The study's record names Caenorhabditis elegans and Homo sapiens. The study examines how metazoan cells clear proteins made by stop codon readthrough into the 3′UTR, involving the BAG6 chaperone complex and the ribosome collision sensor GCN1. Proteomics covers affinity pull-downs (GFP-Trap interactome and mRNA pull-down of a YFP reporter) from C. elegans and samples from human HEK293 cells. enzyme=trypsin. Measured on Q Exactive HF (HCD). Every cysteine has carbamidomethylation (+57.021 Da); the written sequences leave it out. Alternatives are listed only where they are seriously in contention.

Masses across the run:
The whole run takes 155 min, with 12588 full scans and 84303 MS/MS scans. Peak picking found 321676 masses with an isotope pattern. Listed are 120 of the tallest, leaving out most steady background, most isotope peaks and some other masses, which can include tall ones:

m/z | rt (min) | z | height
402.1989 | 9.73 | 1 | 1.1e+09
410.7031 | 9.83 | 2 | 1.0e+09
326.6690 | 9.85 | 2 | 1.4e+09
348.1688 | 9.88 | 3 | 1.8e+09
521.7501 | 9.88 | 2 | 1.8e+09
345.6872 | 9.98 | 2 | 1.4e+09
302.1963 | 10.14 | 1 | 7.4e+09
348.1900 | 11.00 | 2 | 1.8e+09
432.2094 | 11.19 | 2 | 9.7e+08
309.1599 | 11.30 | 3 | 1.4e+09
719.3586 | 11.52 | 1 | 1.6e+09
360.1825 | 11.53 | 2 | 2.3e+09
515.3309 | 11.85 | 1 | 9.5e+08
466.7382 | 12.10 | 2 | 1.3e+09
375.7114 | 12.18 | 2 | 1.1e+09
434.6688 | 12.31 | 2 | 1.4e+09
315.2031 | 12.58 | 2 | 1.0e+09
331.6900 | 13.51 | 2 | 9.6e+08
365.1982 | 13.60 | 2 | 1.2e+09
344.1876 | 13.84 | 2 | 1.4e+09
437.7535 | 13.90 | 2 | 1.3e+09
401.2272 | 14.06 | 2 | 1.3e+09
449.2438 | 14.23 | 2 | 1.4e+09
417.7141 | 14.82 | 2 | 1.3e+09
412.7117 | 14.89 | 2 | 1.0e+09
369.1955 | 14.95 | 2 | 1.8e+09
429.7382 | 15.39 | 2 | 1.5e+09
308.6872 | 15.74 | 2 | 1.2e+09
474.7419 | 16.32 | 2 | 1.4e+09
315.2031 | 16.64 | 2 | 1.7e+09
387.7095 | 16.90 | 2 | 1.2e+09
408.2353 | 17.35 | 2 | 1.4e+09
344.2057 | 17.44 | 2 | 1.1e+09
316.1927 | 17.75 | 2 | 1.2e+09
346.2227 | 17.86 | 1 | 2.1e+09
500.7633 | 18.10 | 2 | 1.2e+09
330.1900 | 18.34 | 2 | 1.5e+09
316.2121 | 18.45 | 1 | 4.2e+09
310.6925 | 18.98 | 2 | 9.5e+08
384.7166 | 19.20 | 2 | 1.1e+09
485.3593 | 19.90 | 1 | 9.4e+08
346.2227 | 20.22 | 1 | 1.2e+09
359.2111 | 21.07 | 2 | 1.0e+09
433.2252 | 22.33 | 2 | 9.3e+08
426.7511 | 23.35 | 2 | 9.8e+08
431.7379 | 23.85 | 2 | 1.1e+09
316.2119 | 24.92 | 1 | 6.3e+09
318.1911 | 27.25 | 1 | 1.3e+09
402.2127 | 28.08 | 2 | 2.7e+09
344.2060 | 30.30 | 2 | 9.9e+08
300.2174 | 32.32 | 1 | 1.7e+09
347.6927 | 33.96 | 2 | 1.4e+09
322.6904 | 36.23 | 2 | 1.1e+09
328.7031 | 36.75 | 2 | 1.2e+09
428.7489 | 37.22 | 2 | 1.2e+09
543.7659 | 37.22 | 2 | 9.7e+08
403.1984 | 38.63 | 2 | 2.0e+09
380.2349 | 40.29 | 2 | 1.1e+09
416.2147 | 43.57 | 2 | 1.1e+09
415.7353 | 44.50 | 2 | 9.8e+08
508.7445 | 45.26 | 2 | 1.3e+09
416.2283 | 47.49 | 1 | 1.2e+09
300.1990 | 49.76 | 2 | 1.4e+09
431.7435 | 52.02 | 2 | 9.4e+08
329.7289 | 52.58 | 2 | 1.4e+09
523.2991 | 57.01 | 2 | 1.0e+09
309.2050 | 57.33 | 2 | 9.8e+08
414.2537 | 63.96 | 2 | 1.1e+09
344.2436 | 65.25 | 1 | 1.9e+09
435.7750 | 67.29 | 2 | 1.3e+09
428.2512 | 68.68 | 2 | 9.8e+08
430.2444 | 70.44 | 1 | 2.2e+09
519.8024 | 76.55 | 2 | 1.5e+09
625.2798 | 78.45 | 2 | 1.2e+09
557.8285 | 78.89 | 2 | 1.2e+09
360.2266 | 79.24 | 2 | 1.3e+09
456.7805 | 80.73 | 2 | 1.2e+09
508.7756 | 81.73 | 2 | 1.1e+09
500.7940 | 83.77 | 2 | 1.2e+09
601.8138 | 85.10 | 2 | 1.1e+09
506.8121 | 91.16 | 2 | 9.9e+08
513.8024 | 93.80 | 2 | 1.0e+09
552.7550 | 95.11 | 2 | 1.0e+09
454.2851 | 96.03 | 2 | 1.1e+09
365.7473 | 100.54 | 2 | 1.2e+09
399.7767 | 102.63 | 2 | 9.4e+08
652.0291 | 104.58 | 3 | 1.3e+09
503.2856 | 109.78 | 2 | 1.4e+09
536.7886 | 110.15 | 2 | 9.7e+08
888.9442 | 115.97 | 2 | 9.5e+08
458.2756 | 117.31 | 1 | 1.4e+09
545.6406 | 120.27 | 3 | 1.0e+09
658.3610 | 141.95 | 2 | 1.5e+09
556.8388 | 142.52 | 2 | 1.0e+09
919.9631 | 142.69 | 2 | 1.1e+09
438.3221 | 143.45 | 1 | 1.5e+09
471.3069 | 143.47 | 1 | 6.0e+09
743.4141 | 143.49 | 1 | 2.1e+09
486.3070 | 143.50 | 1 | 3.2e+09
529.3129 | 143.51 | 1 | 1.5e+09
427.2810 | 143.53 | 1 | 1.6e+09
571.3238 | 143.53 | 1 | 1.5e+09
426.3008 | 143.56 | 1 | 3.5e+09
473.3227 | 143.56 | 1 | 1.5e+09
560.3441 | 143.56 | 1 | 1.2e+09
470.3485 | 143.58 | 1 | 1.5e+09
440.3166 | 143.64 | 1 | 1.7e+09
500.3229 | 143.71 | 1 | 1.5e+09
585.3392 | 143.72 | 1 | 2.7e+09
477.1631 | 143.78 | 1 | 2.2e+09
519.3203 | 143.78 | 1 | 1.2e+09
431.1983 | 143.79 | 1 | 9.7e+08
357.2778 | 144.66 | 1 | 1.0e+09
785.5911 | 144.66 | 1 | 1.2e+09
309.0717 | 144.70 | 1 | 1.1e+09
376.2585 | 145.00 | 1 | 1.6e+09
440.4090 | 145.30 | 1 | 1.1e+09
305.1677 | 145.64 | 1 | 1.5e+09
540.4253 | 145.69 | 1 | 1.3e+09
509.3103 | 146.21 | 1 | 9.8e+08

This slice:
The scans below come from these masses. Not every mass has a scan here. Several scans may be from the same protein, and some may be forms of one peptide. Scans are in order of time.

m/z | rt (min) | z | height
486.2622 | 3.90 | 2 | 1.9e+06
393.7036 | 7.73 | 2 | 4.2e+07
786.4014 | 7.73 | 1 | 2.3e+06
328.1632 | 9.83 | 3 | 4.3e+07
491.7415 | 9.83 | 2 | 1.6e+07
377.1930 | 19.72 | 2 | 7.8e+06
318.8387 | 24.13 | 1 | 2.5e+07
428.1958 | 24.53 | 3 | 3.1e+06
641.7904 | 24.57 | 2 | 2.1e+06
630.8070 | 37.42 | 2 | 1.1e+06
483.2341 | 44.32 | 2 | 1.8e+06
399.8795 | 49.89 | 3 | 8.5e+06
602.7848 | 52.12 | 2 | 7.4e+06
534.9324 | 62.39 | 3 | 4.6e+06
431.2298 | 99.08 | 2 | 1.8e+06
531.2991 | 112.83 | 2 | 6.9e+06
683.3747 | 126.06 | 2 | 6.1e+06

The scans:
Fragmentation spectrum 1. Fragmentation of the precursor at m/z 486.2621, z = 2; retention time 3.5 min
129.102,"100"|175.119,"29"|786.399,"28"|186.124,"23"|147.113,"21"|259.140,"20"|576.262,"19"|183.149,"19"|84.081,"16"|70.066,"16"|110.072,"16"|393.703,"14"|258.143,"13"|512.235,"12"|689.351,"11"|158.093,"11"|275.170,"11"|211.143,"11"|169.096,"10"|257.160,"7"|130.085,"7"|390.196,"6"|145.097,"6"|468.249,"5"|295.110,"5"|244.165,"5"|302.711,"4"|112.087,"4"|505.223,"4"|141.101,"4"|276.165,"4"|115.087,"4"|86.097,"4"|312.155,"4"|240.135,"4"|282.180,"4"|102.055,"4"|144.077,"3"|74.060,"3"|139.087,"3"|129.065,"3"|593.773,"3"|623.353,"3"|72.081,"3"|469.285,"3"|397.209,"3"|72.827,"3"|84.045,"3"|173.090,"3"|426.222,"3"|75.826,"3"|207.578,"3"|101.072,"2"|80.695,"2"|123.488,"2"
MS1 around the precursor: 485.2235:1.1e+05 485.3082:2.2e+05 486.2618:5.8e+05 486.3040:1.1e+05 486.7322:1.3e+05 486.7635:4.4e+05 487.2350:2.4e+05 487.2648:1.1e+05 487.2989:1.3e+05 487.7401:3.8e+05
Top hit: GKPLADDQK
Reliability: 99%
From: Probable very-long-chain enoyl-CoA reductase art-1 (art-1, Q9N5Y2)
Peaks accounted for: imm(P) 70.066 | imm(Q-NH3) 84.045 | imm(K-NH3) 84.081 | imm(L/I) 86.097 | imm(Q) 101.072 | y1-H2O 129.102 | y1-NH3 130.085 | y1 147.113 | b2-NH3 169.096 | b2 186.124 | y2-H2O 257.160 | y2-NH3 258.143 | y2 275.170 | internal PLA 282.180 | y3 390.196 | y7^2 393.703 | internal PLAD 397.209 | y4 505.223 | internal PLADD 512.235 | y5 576.262 | y6 689.351 | y7 786.399

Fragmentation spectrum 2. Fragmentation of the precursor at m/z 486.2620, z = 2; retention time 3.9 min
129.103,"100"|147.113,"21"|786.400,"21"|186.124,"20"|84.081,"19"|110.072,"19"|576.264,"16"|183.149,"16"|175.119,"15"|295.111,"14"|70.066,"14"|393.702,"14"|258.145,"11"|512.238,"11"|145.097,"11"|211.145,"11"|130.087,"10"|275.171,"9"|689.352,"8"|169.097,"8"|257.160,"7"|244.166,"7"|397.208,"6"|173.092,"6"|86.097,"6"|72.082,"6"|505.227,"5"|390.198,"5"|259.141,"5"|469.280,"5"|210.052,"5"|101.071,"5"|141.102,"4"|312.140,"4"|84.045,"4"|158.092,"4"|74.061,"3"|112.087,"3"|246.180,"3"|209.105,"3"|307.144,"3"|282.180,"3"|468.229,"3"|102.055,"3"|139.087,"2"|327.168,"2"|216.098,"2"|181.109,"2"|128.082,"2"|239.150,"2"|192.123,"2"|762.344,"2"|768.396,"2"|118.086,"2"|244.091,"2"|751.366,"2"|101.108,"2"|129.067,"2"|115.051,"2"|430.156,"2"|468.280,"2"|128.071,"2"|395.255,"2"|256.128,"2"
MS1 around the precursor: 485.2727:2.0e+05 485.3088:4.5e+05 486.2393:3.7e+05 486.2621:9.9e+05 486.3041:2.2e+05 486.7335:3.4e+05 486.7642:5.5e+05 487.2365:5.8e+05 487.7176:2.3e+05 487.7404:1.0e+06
Same precursor as scan 1 and at about the same time. The peaks in common include scan 1's y1, y2, y3, y4, y5, y6, y7 and y7^2.
Top hit: GKPLADDQK
Reliability: 99%
From: Probable very-long-chain enoyl-CoA reductase art-1 (art-1, Q9N5Y2)
Peaks accounted for: imm(P) 70.066 | imm(Q-NH3) 84.045 | imm(K-NH3) 84.081 | imm(L/I) 86.097 | imm(Q) 101.071 | imm(K) 101.108 | y1-H2O 129.103 | y1-NH3 130.087 | y1 147.113 | b2-NH3 169.097 | b2 186.124 | y2-H2O 257.160 | y2-NH3 258.145 | y2 275.171 | internal PLA 282.180 | y3 390.198 | y7^2 393.702 | internal PLAD 397.208 | internal ADDQ 430.156 | y4 505.227 | internal PLADD 512.238 | y5 576.264 | y6 689.352 | y7-H2O 768.396 | y7 786.400

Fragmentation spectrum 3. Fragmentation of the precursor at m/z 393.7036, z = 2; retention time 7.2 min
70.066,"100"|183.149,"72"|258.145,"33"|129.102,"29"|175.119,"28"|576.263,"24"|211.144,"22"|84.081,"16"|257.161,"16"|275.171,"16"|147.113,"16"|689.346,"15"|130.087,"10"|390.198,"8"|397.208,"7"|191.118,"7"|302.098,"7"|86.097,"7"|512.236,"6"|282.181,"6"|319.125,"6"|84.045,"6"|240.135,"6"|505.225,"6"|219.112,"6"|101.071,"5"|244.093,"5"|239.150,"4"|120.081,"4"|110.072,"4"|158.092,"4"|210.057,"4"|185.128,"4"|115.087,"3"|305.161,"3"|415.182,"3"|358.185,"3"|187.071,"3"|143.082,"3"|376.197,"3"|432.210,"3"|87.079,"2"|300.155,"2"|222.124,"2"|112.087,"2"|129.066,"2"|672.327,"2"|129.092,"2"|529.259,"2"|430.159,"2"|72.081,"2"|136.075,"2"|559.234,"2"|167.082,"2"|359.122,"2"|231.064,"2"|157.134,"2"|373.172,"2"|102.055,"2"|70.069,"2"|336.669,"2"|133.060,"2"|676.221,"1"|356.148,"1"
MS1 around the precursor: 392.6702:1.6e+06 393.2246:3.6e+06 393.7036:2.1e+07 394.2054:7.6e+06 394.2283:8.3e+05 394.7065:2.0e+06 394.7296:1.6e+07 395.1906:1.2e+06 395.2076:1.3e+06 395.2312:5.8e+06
Relative to scan 2, this peptide measures about 185.12 Da lighter. Recurring here: scan 2's y1, y2, y3, y4, y5 and y6.
Top hit: PLADDQK
Reliability: 99%
From: Probable very-long-chain enoyl-CoA reductase art-1 (art-1, Q9N5Y2)
Peaks accounted for: imm(P) 70.066 | imm(Q-NH3) 84.045 | imm(K-NH3) 84.081 | imm(L/I) 86.097 | imm(Q) 101.071 | y1-H2O 129.102 | y1-NH3 130.087 | y1 147.113 | internal LA-CO 157.134 | a2 183.149 | internal LA 185.128 | internal AD 187.071 | b2 211.144 | internal DQ 244.093 | y2-H2O 257.161 | y2-NH3 258.145 | y2 275.171 | b3 282.181 | internal LAD 300.155 | internal ADD 302.098 | internal DDQ 359.122 | y3-NH3 373.172 | y3 390.198 | b4 397.208 | internal LADD 415.182 | internal ADDQ 430.159 | y4 505.225 | b5 512.236 | y5-NH3 559.234 | y5 576.263 | y6-NH3 672.327 | y6 689.346

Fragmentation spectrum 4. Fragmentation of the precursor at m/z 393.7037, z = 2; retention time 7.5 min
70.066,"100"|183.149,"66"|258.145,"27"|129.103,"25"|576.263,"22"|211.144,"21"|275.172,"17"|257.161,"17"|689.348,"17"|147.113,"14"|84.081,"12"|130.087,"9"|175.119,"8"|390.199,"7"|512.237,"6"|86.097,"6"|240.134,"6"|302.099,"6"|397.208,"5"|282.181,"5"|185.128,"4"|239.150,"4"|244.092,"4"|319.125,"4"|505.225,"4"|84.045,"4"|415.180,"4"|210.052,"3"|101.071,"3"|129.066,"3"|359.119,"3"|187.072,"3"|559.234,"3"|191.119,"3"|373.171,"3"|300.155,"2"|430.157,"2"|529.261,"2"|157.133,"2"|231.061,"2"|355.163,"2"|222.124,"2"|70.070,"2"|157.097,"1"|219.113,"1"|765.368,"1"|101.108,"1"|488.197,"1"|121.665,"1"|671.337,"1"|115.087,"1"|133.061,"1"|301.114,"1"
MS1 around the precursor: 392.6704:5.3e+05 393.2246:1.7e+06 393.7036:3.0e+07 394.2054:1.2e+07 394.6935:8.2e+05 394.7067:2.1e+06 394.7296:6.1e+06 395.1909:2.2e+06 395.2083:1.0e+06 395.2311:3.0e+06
Same precursor as scan 3 and at about the same time. Recurring here: scan 3's b4, b5, y1, y2, y3, y4, y5 and y6.
Top hit: PLADDQK
Reliability: 99%
From: Probable very-long-chain enoyl-CoA reductase art-1 (art-1, Q9N5Y2)
Peaks accounted for: imm(P) 70.066 | imm(Q-NH3) 84.045 | imm(K-NH3) 84.081 | imm(L/I) 86.097 | imm(Q) 101.071 | imm(K) 101.108 | y1-H2O 129.103 | y1-NH3 130.087 | y1 147.113 | internal LA-CO 157.133 | a2 183.149 | internal LA 185.128 | internal AD 187.072 | b2 211.144 | internal DD 231.061 | internal DQ 244.092 | y2-H2O 257.161 | y2-NH3 258.145 | y2 275.172 | b3 282.181 | internal LAD 300.155 | internal ADD 302.099 | internal DDQ 359.119 | y3-NH3 373.171 | y3 390.199 | b4 397.208 | internal LADD 415.180 | internal ADDQ 430.157 | y4-NH3 488.197 | y4 505.225 | b5 512.237 | y5-NH3 559.234 | y5 576.263 | y6-H2O 671.337 | y6 689.348

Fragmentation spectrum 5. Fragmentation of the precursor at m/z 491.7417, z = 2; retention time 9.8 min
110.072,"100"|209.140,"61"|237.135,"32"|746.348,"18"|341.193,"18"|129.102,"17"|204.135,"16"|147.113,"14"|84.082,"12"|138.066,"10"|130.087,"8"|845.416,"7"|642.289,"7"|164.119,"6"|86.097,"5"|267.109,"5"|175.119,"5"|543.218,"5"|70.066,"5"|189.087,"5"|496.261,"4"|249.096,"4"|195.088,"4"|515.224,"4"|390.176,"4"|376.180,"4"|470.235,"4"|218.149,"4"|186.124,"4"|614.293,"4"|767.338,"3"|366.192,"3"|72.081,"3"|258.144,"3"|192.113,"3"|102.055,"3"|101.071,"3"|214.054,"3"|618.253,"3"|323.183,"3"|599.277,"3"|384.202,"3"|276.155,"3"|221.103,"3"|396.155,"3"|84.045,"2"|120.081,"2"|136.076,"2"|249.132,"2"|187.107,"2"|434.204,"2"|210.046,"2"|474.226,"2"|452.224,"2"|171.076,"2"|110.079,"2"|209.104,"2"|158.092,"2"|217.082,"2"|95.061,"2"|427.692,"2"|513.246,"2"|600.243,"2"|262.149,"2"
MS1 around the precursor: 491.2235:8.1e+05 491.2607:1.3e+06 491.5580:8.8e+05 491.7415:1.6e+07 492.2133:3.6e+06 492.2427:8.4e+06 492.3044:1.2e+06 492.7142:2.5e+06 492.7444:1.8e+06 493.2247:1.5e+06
Top hit: HVFEEHGK
Reliability: 99%
From: RRM domain-containing protein (grld-1, H2KYB8)
Peaks accounted for: imm(V) 72.081 | imm(E-H2O) 84.045 | imm(K-NH3) 84.082 | imm(E) 102.055 | imm(H) 110.072 | imm(F) 120.081 | y1-H2O 129.102 | y1-NH3 130.087 | y1 147.113 | y2-H2O 186.124 | y2-NH3 187.107 | internal HG 195.088 | y2 204.135 | a2 209.140 | b2 237.135 | internal EH-H2O 249.096 | internal EH 267.109 | y3-H2O 323.183 | y3 341.193 | b3-H2O 366.192 | b3 384.202 | b6^2 390.176 | y4-H2O 452.224 | y4 470.235 | b4 513.246 | internal FEEH 543.218 | y5 599.277 | a5 614.293 | b5 642.289 | y6 746.348 | y7 845.416

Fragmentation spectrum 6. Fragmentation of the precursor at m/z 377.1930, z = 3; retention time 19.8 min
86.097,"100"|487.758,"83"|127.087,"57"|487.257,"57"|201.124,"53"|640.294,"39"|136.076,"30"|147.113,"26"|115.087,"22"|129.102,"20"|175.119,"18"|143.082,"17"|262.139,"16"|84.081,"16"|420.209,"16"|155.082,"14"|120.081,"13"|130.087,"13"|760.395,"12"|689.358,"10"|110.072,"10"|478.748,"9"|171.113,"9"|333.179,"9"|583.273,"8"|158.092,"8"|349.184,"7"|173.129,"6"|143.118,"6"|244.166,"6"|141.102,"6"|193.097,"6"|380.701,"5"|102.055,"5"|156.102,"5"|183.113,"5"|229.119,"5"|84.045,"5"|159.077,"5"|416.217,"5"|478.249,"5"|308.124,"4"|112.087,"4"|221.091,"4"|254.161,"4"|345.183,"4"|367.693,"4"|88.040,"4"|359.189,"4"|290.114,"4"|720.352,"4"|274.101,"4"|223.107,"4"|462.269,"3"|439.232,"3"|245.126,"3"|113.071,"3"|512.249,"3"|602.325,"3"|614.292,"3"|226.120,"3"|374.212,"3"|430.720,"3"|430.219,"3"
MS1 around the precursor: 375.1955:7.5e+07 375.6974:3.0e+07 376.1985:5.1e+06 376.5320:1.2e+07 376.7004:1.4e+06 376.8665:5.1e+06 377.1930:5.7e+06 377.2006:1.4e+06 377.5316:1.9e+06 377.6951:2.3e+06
Top hit: not identified

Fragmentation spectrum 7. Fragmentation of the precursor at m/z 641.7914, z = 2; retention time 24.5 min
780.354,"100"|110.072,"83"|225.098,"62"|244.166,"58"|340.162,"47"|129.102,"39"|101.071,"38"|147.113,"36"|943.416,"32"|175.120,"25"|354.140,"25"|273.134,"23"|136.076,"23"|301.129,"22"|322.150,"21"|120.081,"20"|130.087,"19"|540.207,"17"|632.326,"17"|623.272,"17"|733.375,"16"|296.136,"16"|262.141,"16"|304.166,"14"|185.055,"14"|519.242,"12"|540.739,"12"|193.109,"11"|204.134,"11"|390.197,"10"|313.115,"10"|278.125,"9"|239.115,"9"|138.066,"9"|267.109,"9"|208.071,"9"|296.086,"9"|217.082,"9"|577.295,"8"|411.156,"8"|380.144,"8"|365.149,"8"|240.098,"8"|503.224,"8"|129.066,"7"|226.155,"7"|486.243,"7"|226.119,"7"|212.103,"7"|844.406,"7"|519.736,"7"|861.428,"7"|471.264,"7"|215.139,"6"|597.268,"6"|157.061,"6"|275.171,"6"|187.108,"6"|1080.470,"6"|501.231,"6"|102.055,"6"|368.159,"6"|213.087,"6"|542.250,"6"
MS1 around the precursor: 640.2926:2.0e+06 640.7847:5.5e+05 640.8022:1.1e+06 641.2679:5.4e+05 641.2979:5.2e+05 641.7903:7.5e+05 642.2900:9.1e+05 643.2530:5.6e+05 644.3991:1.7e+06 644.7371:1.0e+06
Top hit: TTHYPYSEER
Reliability: 98%
From: Beta-glucuronidase (CELE_Y105E8B.9, Q95Q32)
Peaks accounted for: imm(E) 102.055 | imm(H) 110.072 | imm(Y) 136.076 | y1 175.120 | y2 304.166 | b3-H2O 322.150 | b3 340.162 | internal YSE 380.144 | b4 503.224 | y8^2 540.739 | y6 780.354 | y7 943.416 | y8 1080.470

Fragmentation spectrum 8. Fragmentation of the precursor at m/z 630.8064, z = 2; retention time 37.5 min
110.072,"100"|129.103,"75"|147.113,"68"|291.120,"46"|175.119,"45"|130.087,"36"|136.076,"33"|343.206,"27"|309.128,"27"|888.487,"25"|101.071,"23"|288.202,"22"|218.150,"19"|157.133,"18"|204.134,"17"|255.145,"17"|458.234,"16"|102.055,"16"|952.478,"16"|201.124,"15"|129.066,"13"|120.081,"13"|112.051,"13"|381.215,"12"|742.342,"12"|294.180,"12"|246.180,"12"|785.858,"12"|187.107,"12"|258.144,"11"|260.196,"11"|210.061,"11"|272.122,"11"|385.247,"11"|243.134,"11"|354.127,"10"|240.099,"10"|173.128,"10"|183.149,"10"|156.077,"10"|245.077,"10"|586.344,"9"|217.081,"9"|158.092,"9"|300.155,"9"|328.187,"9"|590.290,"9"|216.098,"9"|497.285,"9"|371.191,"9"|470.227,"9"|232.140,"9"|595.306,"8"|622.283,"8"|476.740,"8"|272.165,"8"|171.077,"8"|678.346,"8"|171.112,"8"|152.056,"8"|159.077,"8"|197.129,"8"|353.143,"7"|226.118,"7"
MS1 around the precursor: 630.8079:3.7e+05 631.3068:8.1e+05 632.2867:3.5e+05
Top hit: GNHPIM[Oxidation]VDYAK
Reliability: 99%
From: RRM domain-containing protein (grld-1, H2KYB8)
Peaks accounted for: imm(H) 110.072 | y1-H2O 129.103 | y1-NH3 130.087 | imm(Y) 136.076 | y1 147.113 | y2-NH3 201.124 | y2 218.150 | b3-H2O 291.120 | b3 309.128 | y3 381.215 | y8^2 476.740 | y5 595.306 | parent-NH3^2 622.283 | y6-CH4SO 678.346 | y6 742.342 | y8 952.478

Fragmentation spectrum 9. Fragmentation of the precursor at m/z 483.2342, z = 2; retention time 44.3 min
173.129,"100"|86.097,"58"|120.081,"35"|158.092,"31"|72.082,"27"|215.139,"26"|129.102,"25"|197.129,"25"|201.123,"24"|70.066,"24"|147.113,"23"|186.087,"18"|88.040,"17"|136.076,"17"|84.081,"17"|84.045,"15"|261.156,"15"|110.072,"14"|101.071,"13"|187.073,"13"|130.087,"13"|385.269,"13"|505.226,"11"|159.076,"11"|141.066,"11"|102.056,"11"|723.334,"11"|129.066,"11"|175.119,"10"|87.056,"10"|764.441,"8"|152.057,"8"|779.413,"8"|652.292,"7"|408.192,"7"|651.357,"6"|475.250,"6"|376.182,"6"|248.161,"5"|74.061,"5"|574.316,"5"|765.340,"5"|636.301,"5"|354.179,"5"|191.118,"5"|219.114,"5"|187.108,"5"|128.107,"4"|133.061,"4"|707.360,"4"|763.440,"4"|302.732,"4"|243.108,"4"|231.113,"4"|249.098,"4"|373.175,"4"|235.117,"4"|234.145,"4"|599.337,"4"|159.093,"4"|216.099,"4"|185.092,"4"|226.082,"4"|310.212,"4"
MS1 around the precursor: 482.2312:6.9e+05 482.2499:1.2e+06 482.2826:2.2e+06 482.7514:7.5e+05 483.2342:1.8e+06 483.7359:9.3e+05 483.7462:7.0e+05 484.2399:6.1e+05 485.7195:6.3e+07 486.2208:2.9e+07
Top hit: SIEDLCTK
Reliability: 98%
From: Developmentally-regulated GTP-binding protein 1 (CELE_T28D6.6, G5EGL2)
Peaks accounted for: imm(T) 74.061 | imm(E-H2O) 84.045 | imm(K-NH3) 84.081 | imm(L/I) 86.097 | imm(D) 88.040 | imm(E) 102.056 | y1-H2O 129.102 | y1-NH3 130.087 | y1 147.113 | a2 173.129 | b2 201.123 | y2 248.161 | y3 408.192 | y5 636.301 | y6 765.340
Probable co-eluting peptide: NAGFVVDGGK, 2+, precursor 482.25. Ions: b2 186.087 | b3 243.108 | y3 261.156 | y4 376.182 | y5 475.250 | y6 574.316

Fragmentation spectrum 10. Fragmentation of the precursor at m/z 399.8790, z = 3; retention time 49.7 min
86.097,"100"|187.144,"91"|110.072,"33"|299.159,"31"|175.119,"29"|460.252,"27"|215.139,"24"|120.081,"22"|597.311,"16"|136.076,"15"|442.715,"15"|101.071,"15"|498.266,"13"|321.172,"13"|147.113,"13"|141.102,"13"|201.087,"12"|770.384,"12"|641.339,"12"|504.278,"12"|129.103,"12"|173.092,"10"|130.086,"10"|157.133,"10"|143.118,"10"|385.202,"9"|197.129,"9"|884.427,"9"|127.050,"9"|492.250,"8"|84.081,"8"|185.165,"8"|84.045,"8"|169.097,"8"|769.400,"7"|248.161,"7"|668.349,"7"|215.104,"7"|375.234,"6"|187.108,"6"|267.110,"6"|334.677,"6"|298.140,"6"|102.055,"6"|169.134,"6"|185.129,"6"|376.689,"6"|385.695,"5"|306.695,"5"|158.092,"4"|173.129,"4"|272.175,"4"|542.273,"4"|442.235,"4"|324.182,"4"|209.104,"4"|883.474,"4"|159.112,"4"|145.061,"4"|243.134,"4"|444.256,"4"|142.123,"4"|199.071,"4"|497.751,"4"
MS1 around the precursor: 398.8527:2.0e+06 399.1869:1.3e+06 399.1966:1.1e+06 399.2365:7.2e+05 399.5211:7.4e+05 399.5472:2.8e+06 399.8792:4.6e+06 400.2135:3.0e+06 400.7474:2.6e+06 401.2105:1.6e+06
Top hit: TLVDTAHGIDR
Reliability: 99%
From: Beta-glucuronidase (CELE_Y105E8B.9, Q95Q32)
Peaks accounted for: imm(L/I) 86.097 | imm(H) 110.072 | y1-NH3 158.092 | internal TA 173.092 | y1 175.119 | internal VD-CO 187.108 | a2 187.144 | b2-H2O 197.129 | internal AH 209.104 | internal VD 215.104 | b2 215.139 | y5^2 299.159 | y6^2 334.677 | y7-NH3^2 376.689 | y7^2 385.202 | y8^2 442.715 | y4 460.252 | y9^2 492.250 | y5 597.311 | y6 668.349 | y7 769.400 | y8 884.427

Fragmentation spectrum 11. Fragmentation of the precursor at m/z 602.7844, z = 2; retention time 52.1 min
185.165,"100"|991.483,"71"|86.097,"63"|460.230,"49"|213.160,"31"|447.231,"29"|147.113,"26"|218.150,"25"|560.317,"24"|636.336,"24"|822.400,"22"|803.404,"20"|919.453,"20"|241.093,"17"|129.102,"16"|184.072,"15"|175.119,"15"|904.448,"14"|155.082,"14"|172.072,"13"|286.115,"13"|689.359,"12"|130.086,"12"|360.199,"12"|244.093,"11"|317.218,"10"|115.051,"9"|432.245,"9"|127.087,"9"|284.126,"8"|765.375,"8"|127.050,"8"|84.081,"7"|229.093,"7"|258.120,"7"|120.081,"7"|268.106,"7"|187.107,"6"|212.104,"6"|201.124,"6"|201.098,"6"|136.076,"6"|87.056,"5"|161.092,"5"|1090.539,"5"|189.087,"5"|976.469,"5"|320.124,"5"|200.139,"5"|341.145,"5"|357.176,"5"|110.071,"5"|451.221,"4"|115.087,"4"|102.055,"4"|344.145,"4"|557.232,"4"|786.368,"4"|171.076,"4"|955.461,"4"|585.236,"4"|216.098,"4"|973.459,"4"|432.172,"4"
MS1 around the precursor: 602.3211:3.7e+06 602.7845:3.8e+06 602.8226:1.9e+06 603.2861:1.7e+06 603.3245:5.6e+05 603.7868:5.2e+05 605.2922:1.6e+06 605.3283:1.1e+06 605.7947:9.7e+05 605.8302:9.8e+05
Top hit: GGGGGPGEGFDVAK
Reliability: 99%
From: Developmentally-regulated GTP-binding protein 1 (CELE_T28D6.6, G5EGL2)
Peaks accounted for: imm(K-NH3) 84.081 | a2 87.056 | imm(E) 102.055 | b2 115.051 | imm(F) 120.081 | y1-H2O 129.102 | y1-NH3 130.086 | y1 147.113 | b3 172.072 | y2-H2O 200.139 | a4 201.098 | y2-NH3 201.124 | internal GGP 212.104 | y2 218.150 | b4 229.093 | internal GEG 244.093 | a5 258.120 | b5-H2O 268.106 | internal PGE 284.126 | b5 286.115 | y3 317.218 | internal GFD 320.124 | internal GPGE 341.145 | y4 432.245 | y9-H2O^2 451.221 | y9^2 460.230 | y6 636.336 | y7 765.375 | y8 822.400 | y9 919.453 | y10 976.469
Probable co-eluting peptide: LVSTNELSGGAR, 2+, precursor 602.32. Ions: y1 175.119 | b2 213.160 | y4 360.199 | y5 447.231 | y6 560.317 | y7 689.359 | y8 803.404 | y9 904.448 | y10 991.483

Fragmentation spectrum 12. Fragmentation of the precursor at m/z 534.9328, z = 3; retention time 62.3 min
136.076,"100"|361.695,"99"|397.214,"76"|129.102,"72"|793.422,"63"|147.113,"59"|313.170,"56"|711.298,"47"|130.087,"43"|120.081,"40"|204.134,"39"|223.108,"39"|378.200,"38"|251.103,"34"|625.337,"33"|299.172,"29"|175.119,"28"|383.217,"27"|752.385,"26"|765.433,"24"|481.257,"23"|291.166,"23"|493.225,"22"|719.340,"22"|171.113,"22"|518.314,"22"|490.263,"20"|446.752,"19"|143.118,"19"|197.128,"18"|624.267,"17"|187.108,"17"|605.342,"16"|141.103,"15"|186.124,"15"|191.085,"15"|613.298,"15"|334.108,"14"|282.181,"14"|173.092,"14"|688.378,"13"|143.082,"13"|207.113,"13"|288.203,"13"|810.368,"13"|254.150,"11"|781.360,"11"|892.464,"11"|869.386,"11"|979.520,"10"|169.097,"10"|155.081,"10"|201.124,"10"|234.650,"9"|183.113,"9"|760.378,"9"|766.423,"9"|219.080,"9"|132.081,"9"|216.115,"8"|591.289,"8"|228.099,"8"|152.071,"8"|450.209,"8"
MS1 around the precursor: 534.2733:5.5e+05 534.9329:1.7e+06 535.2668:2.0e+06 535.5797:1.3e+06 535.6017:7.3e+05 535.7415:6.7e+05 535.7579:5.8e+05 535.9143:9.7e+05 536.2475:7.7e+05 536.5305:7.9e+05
Top hit: no peptide assigned

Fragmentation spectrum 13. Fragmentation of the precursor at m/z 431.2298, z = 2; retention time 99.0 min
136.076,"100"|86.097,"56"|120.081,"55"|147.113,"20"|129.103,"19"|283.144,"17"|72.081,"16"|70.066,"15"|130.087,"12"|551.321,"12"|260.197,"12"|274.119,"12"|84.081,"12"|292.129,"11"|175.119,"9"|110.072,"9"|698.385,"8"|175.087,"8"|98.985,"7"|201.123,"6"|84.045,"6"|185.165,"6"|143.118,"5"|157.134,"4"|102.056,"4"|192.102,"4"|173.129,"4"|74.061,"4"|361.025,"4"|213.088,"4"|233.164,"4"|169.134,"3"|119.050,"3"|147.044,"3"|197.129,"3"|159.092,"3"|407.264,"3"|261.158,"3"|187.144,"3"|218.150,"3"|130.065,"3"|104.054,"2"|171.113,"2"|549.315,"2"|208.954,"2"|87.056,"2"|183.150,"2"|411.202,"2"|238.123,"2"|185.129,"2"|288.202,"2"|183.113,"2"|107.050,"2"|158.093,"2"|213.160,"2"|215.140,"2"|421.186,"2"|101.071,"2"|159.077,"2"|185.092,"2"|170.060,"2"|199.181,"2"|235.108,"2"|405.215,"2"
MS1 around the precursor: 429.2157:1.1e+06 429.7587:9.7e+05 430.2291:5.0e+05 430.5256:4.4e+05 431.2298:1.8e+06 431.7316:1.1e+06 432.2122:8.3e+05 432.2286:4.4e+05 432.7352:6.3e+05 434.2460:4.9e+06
Top hit: YFGSFLK
Reliability: 98%
From: Germinal center kinase 1 (gck-1, H2L099)
Peaks accounted for: imm(K-NH3) 84.081 | imm(L/I) 86.097 | imm(F) 120.081 | y1-H2O 129.103 | y1-NH3 130.087 | imm(Y) 136.076 | y1 147.113 | internal FL-CO 233.164 | internal SF 235.108 | y2 260.197 | internal FL 261.158 | internal FGS-H2O 274.119 | a2 283.144 | internal FGS 292.129 | internal GSFL 405.215 | y3 407.264 | y5 551.321 | y6 698.385

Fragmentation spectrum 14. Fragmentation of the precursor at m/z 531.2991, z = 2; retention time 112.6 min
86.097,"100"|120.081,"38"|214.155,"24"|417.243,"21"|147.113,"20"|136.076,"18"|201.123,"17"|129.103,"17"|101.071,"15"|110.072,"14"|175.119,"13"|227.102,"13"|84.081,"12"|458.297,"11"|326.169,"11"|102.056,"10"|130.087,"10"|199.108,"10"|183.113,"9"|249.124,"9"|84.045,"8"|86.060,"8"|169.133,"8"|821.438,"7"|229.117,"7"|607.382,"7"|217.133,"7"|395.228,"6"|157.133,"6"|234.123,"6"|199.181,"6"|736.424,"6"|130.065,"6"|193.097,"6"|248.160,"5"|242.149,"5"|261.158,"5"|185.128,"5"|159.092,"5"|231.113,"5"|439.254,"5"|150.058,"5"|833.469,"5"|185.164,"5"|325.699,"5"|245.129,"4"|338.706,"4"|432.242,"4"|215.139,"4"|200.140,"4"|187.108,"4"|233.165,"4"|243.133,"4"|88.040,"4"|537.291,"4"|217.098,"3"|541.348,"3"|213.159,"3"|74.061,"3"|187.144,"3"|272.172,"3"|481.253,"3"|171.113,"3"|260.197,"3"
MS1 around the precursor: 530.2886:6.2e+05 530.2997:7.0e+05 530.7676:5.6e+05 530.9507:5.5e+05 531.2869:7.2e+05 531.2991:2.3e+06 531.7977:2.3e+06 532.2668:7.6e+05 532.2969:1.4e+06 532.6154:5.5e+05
Top hit: LDPEVIFTK
Reliability: 99%
From: Germinal center kinase 1 (gck-1, H2L099)
Peaks accounted for: imm(T) 74.061 | imm(E-H2O) 84.045 | imm(K-NH3) 84.081 | imm(L/I) 86.097 | imm(D) 88.040 | imm(E) 102.056 | imm(F) 120.081 | y1-H2O 129.103 | y1-NH3 130.087 | y1 147.113 | internal VI-CO 185.164 | internal PE-CO 199.108 | a2 201.123 | internal VI 213.159 | internal PE 227.102 | b2 229.117 | internal FT-H2O 231.113 | internal IF-CO 233.165 | y2 248.160 | internal FT 249.124 | internal IF 261.158 | b3 326.169 | y3 395.228 | y7^2 417.243 | internal PEVI 439.254 | y5 607.382 | y6 736.424 | y7 833.469

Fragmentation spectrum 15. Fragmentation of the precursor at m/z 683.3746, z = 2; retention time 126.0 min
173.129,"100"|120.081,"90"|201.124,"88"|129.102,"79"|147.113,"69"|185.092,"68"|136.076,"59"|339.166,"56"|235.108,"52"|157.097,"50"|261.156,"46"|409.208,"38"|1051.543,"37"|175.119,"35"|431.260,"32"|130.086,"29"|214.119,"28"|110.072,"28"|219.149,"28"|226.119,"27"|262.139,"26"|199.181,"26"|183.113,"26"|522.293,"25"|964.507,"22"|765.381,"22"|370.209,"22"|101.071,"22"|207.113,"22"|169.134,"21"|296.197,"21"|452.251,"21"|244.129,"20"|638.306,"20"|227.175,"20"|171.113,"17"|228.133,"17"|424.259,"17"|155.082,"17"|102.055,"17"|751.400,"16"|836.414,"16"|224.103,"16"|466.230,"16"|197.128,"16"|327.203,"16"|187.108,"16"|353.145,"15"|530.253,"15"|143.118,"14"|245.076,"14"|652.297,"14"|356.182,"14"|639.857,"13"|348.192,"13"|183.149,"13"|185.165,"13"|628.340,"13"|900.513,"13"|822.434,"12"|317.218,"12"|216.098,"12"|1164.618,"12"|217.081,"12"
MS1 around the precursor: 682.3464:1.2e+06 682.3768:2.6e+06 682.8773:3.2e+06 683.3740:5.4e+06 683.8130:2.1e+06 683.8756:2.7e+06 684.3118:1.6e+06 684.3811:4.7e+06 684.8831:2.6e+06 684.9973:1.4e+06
Top hit: LSLSSQNLLFDK isolated at M+1
Reliability: 90%
From: RRM domain-containing protein (grld-1, H2KYB8)
Peaks accounted for: imm(Q) 101.071 | imm(F) 120.081 | y1-H2O 129.102 | y1-NH3 130.086 | y1 147.113 | a2 173.129 | b2-H2O 183.113 | b2 201.124 | y2-H2O 244.129 | y2 262.139 | b3-H2O 296.197 | y3 409.208 | y4 522.293 | y8 964.507 | y9 1051.543 | y10 1164.618

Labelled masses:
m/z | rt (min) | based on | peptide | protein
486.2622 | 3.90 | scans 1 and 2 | GKPLADDQK | art-1
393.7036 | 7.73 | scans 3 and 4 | PLADDQK | art-1
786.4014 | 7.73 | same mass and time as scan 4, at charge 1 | PLADDQK | art-1
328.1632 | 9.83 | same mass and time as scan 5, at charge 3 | HVFEEHGK | grld-1
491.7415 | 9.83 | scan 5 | HVFEEHGK | grld-1
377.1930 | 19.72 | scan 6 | unknown | -
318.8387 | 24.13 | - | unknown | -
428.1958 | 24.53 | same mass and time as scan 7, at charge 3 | TTHYPYSEER | Beta-glucuronidase (Q95Q32)
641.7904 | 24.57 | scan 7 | TTHYPYSEER | Beta-glucuronidase (Q95Q32)
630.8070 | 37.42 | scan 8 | GNHPIM[Oxidation]VDYAK | grld-1
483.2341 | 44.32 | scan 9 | SIEDLCTK | Developmentally-regulated GTP-binding protein 1 (G5EGL2)
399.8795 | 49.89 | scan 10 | TLVDTAHGIDR | Beta-glucuronidase (Q95Q32)
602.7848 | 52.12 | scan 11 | GGGGGPGEGFDVAK | Developmentally-regulated GTP-binding protein 1 (G5EGL2)
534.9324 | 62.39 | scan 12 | unknown | -
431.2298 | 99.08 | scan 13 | YFGSFLK | gck-1
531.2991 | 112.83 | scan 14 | LDPEVIFTK | gck-1
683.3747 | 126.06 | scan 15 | LSLSSQNLLFDK isolated at M+1 | grld-1

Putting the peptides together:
- Scans 1, 2, 3 and 4: 2 peptides of Probable very-long-chain enoyl-CoA reductase art-1 (art-1, Q9N5Y2). These scans cover residues 56-64 of its 308 residues.
- Scans 5, 8 and 15: 3 peptides of RRM domain-containing protein (grld-1, H2KYB8). These scans cover residues 187-194, 314-324 and 421-432 of its 520 residues.
- Scans 7 and 10: 2 peptides of Beta-glucuronidase (CELE_Y105E8B.9, Q95Q32). These scans cover residues 373-382 and 452-462 of its 628 residues.
- Scans 9 and 11: 2 peptides of Developmentally-regulated GTP-binding protein 1 (CELE_T28D6.6, G5EGL2). These scans cover residues 46-59 and 315-322 of its 366 residues.
- Scans 13 and 14: 2 peptides of Germinal center kinase 1 (gck-1, H2L099). These scans cover residues 28-36 and 95-101 of its 653 residues.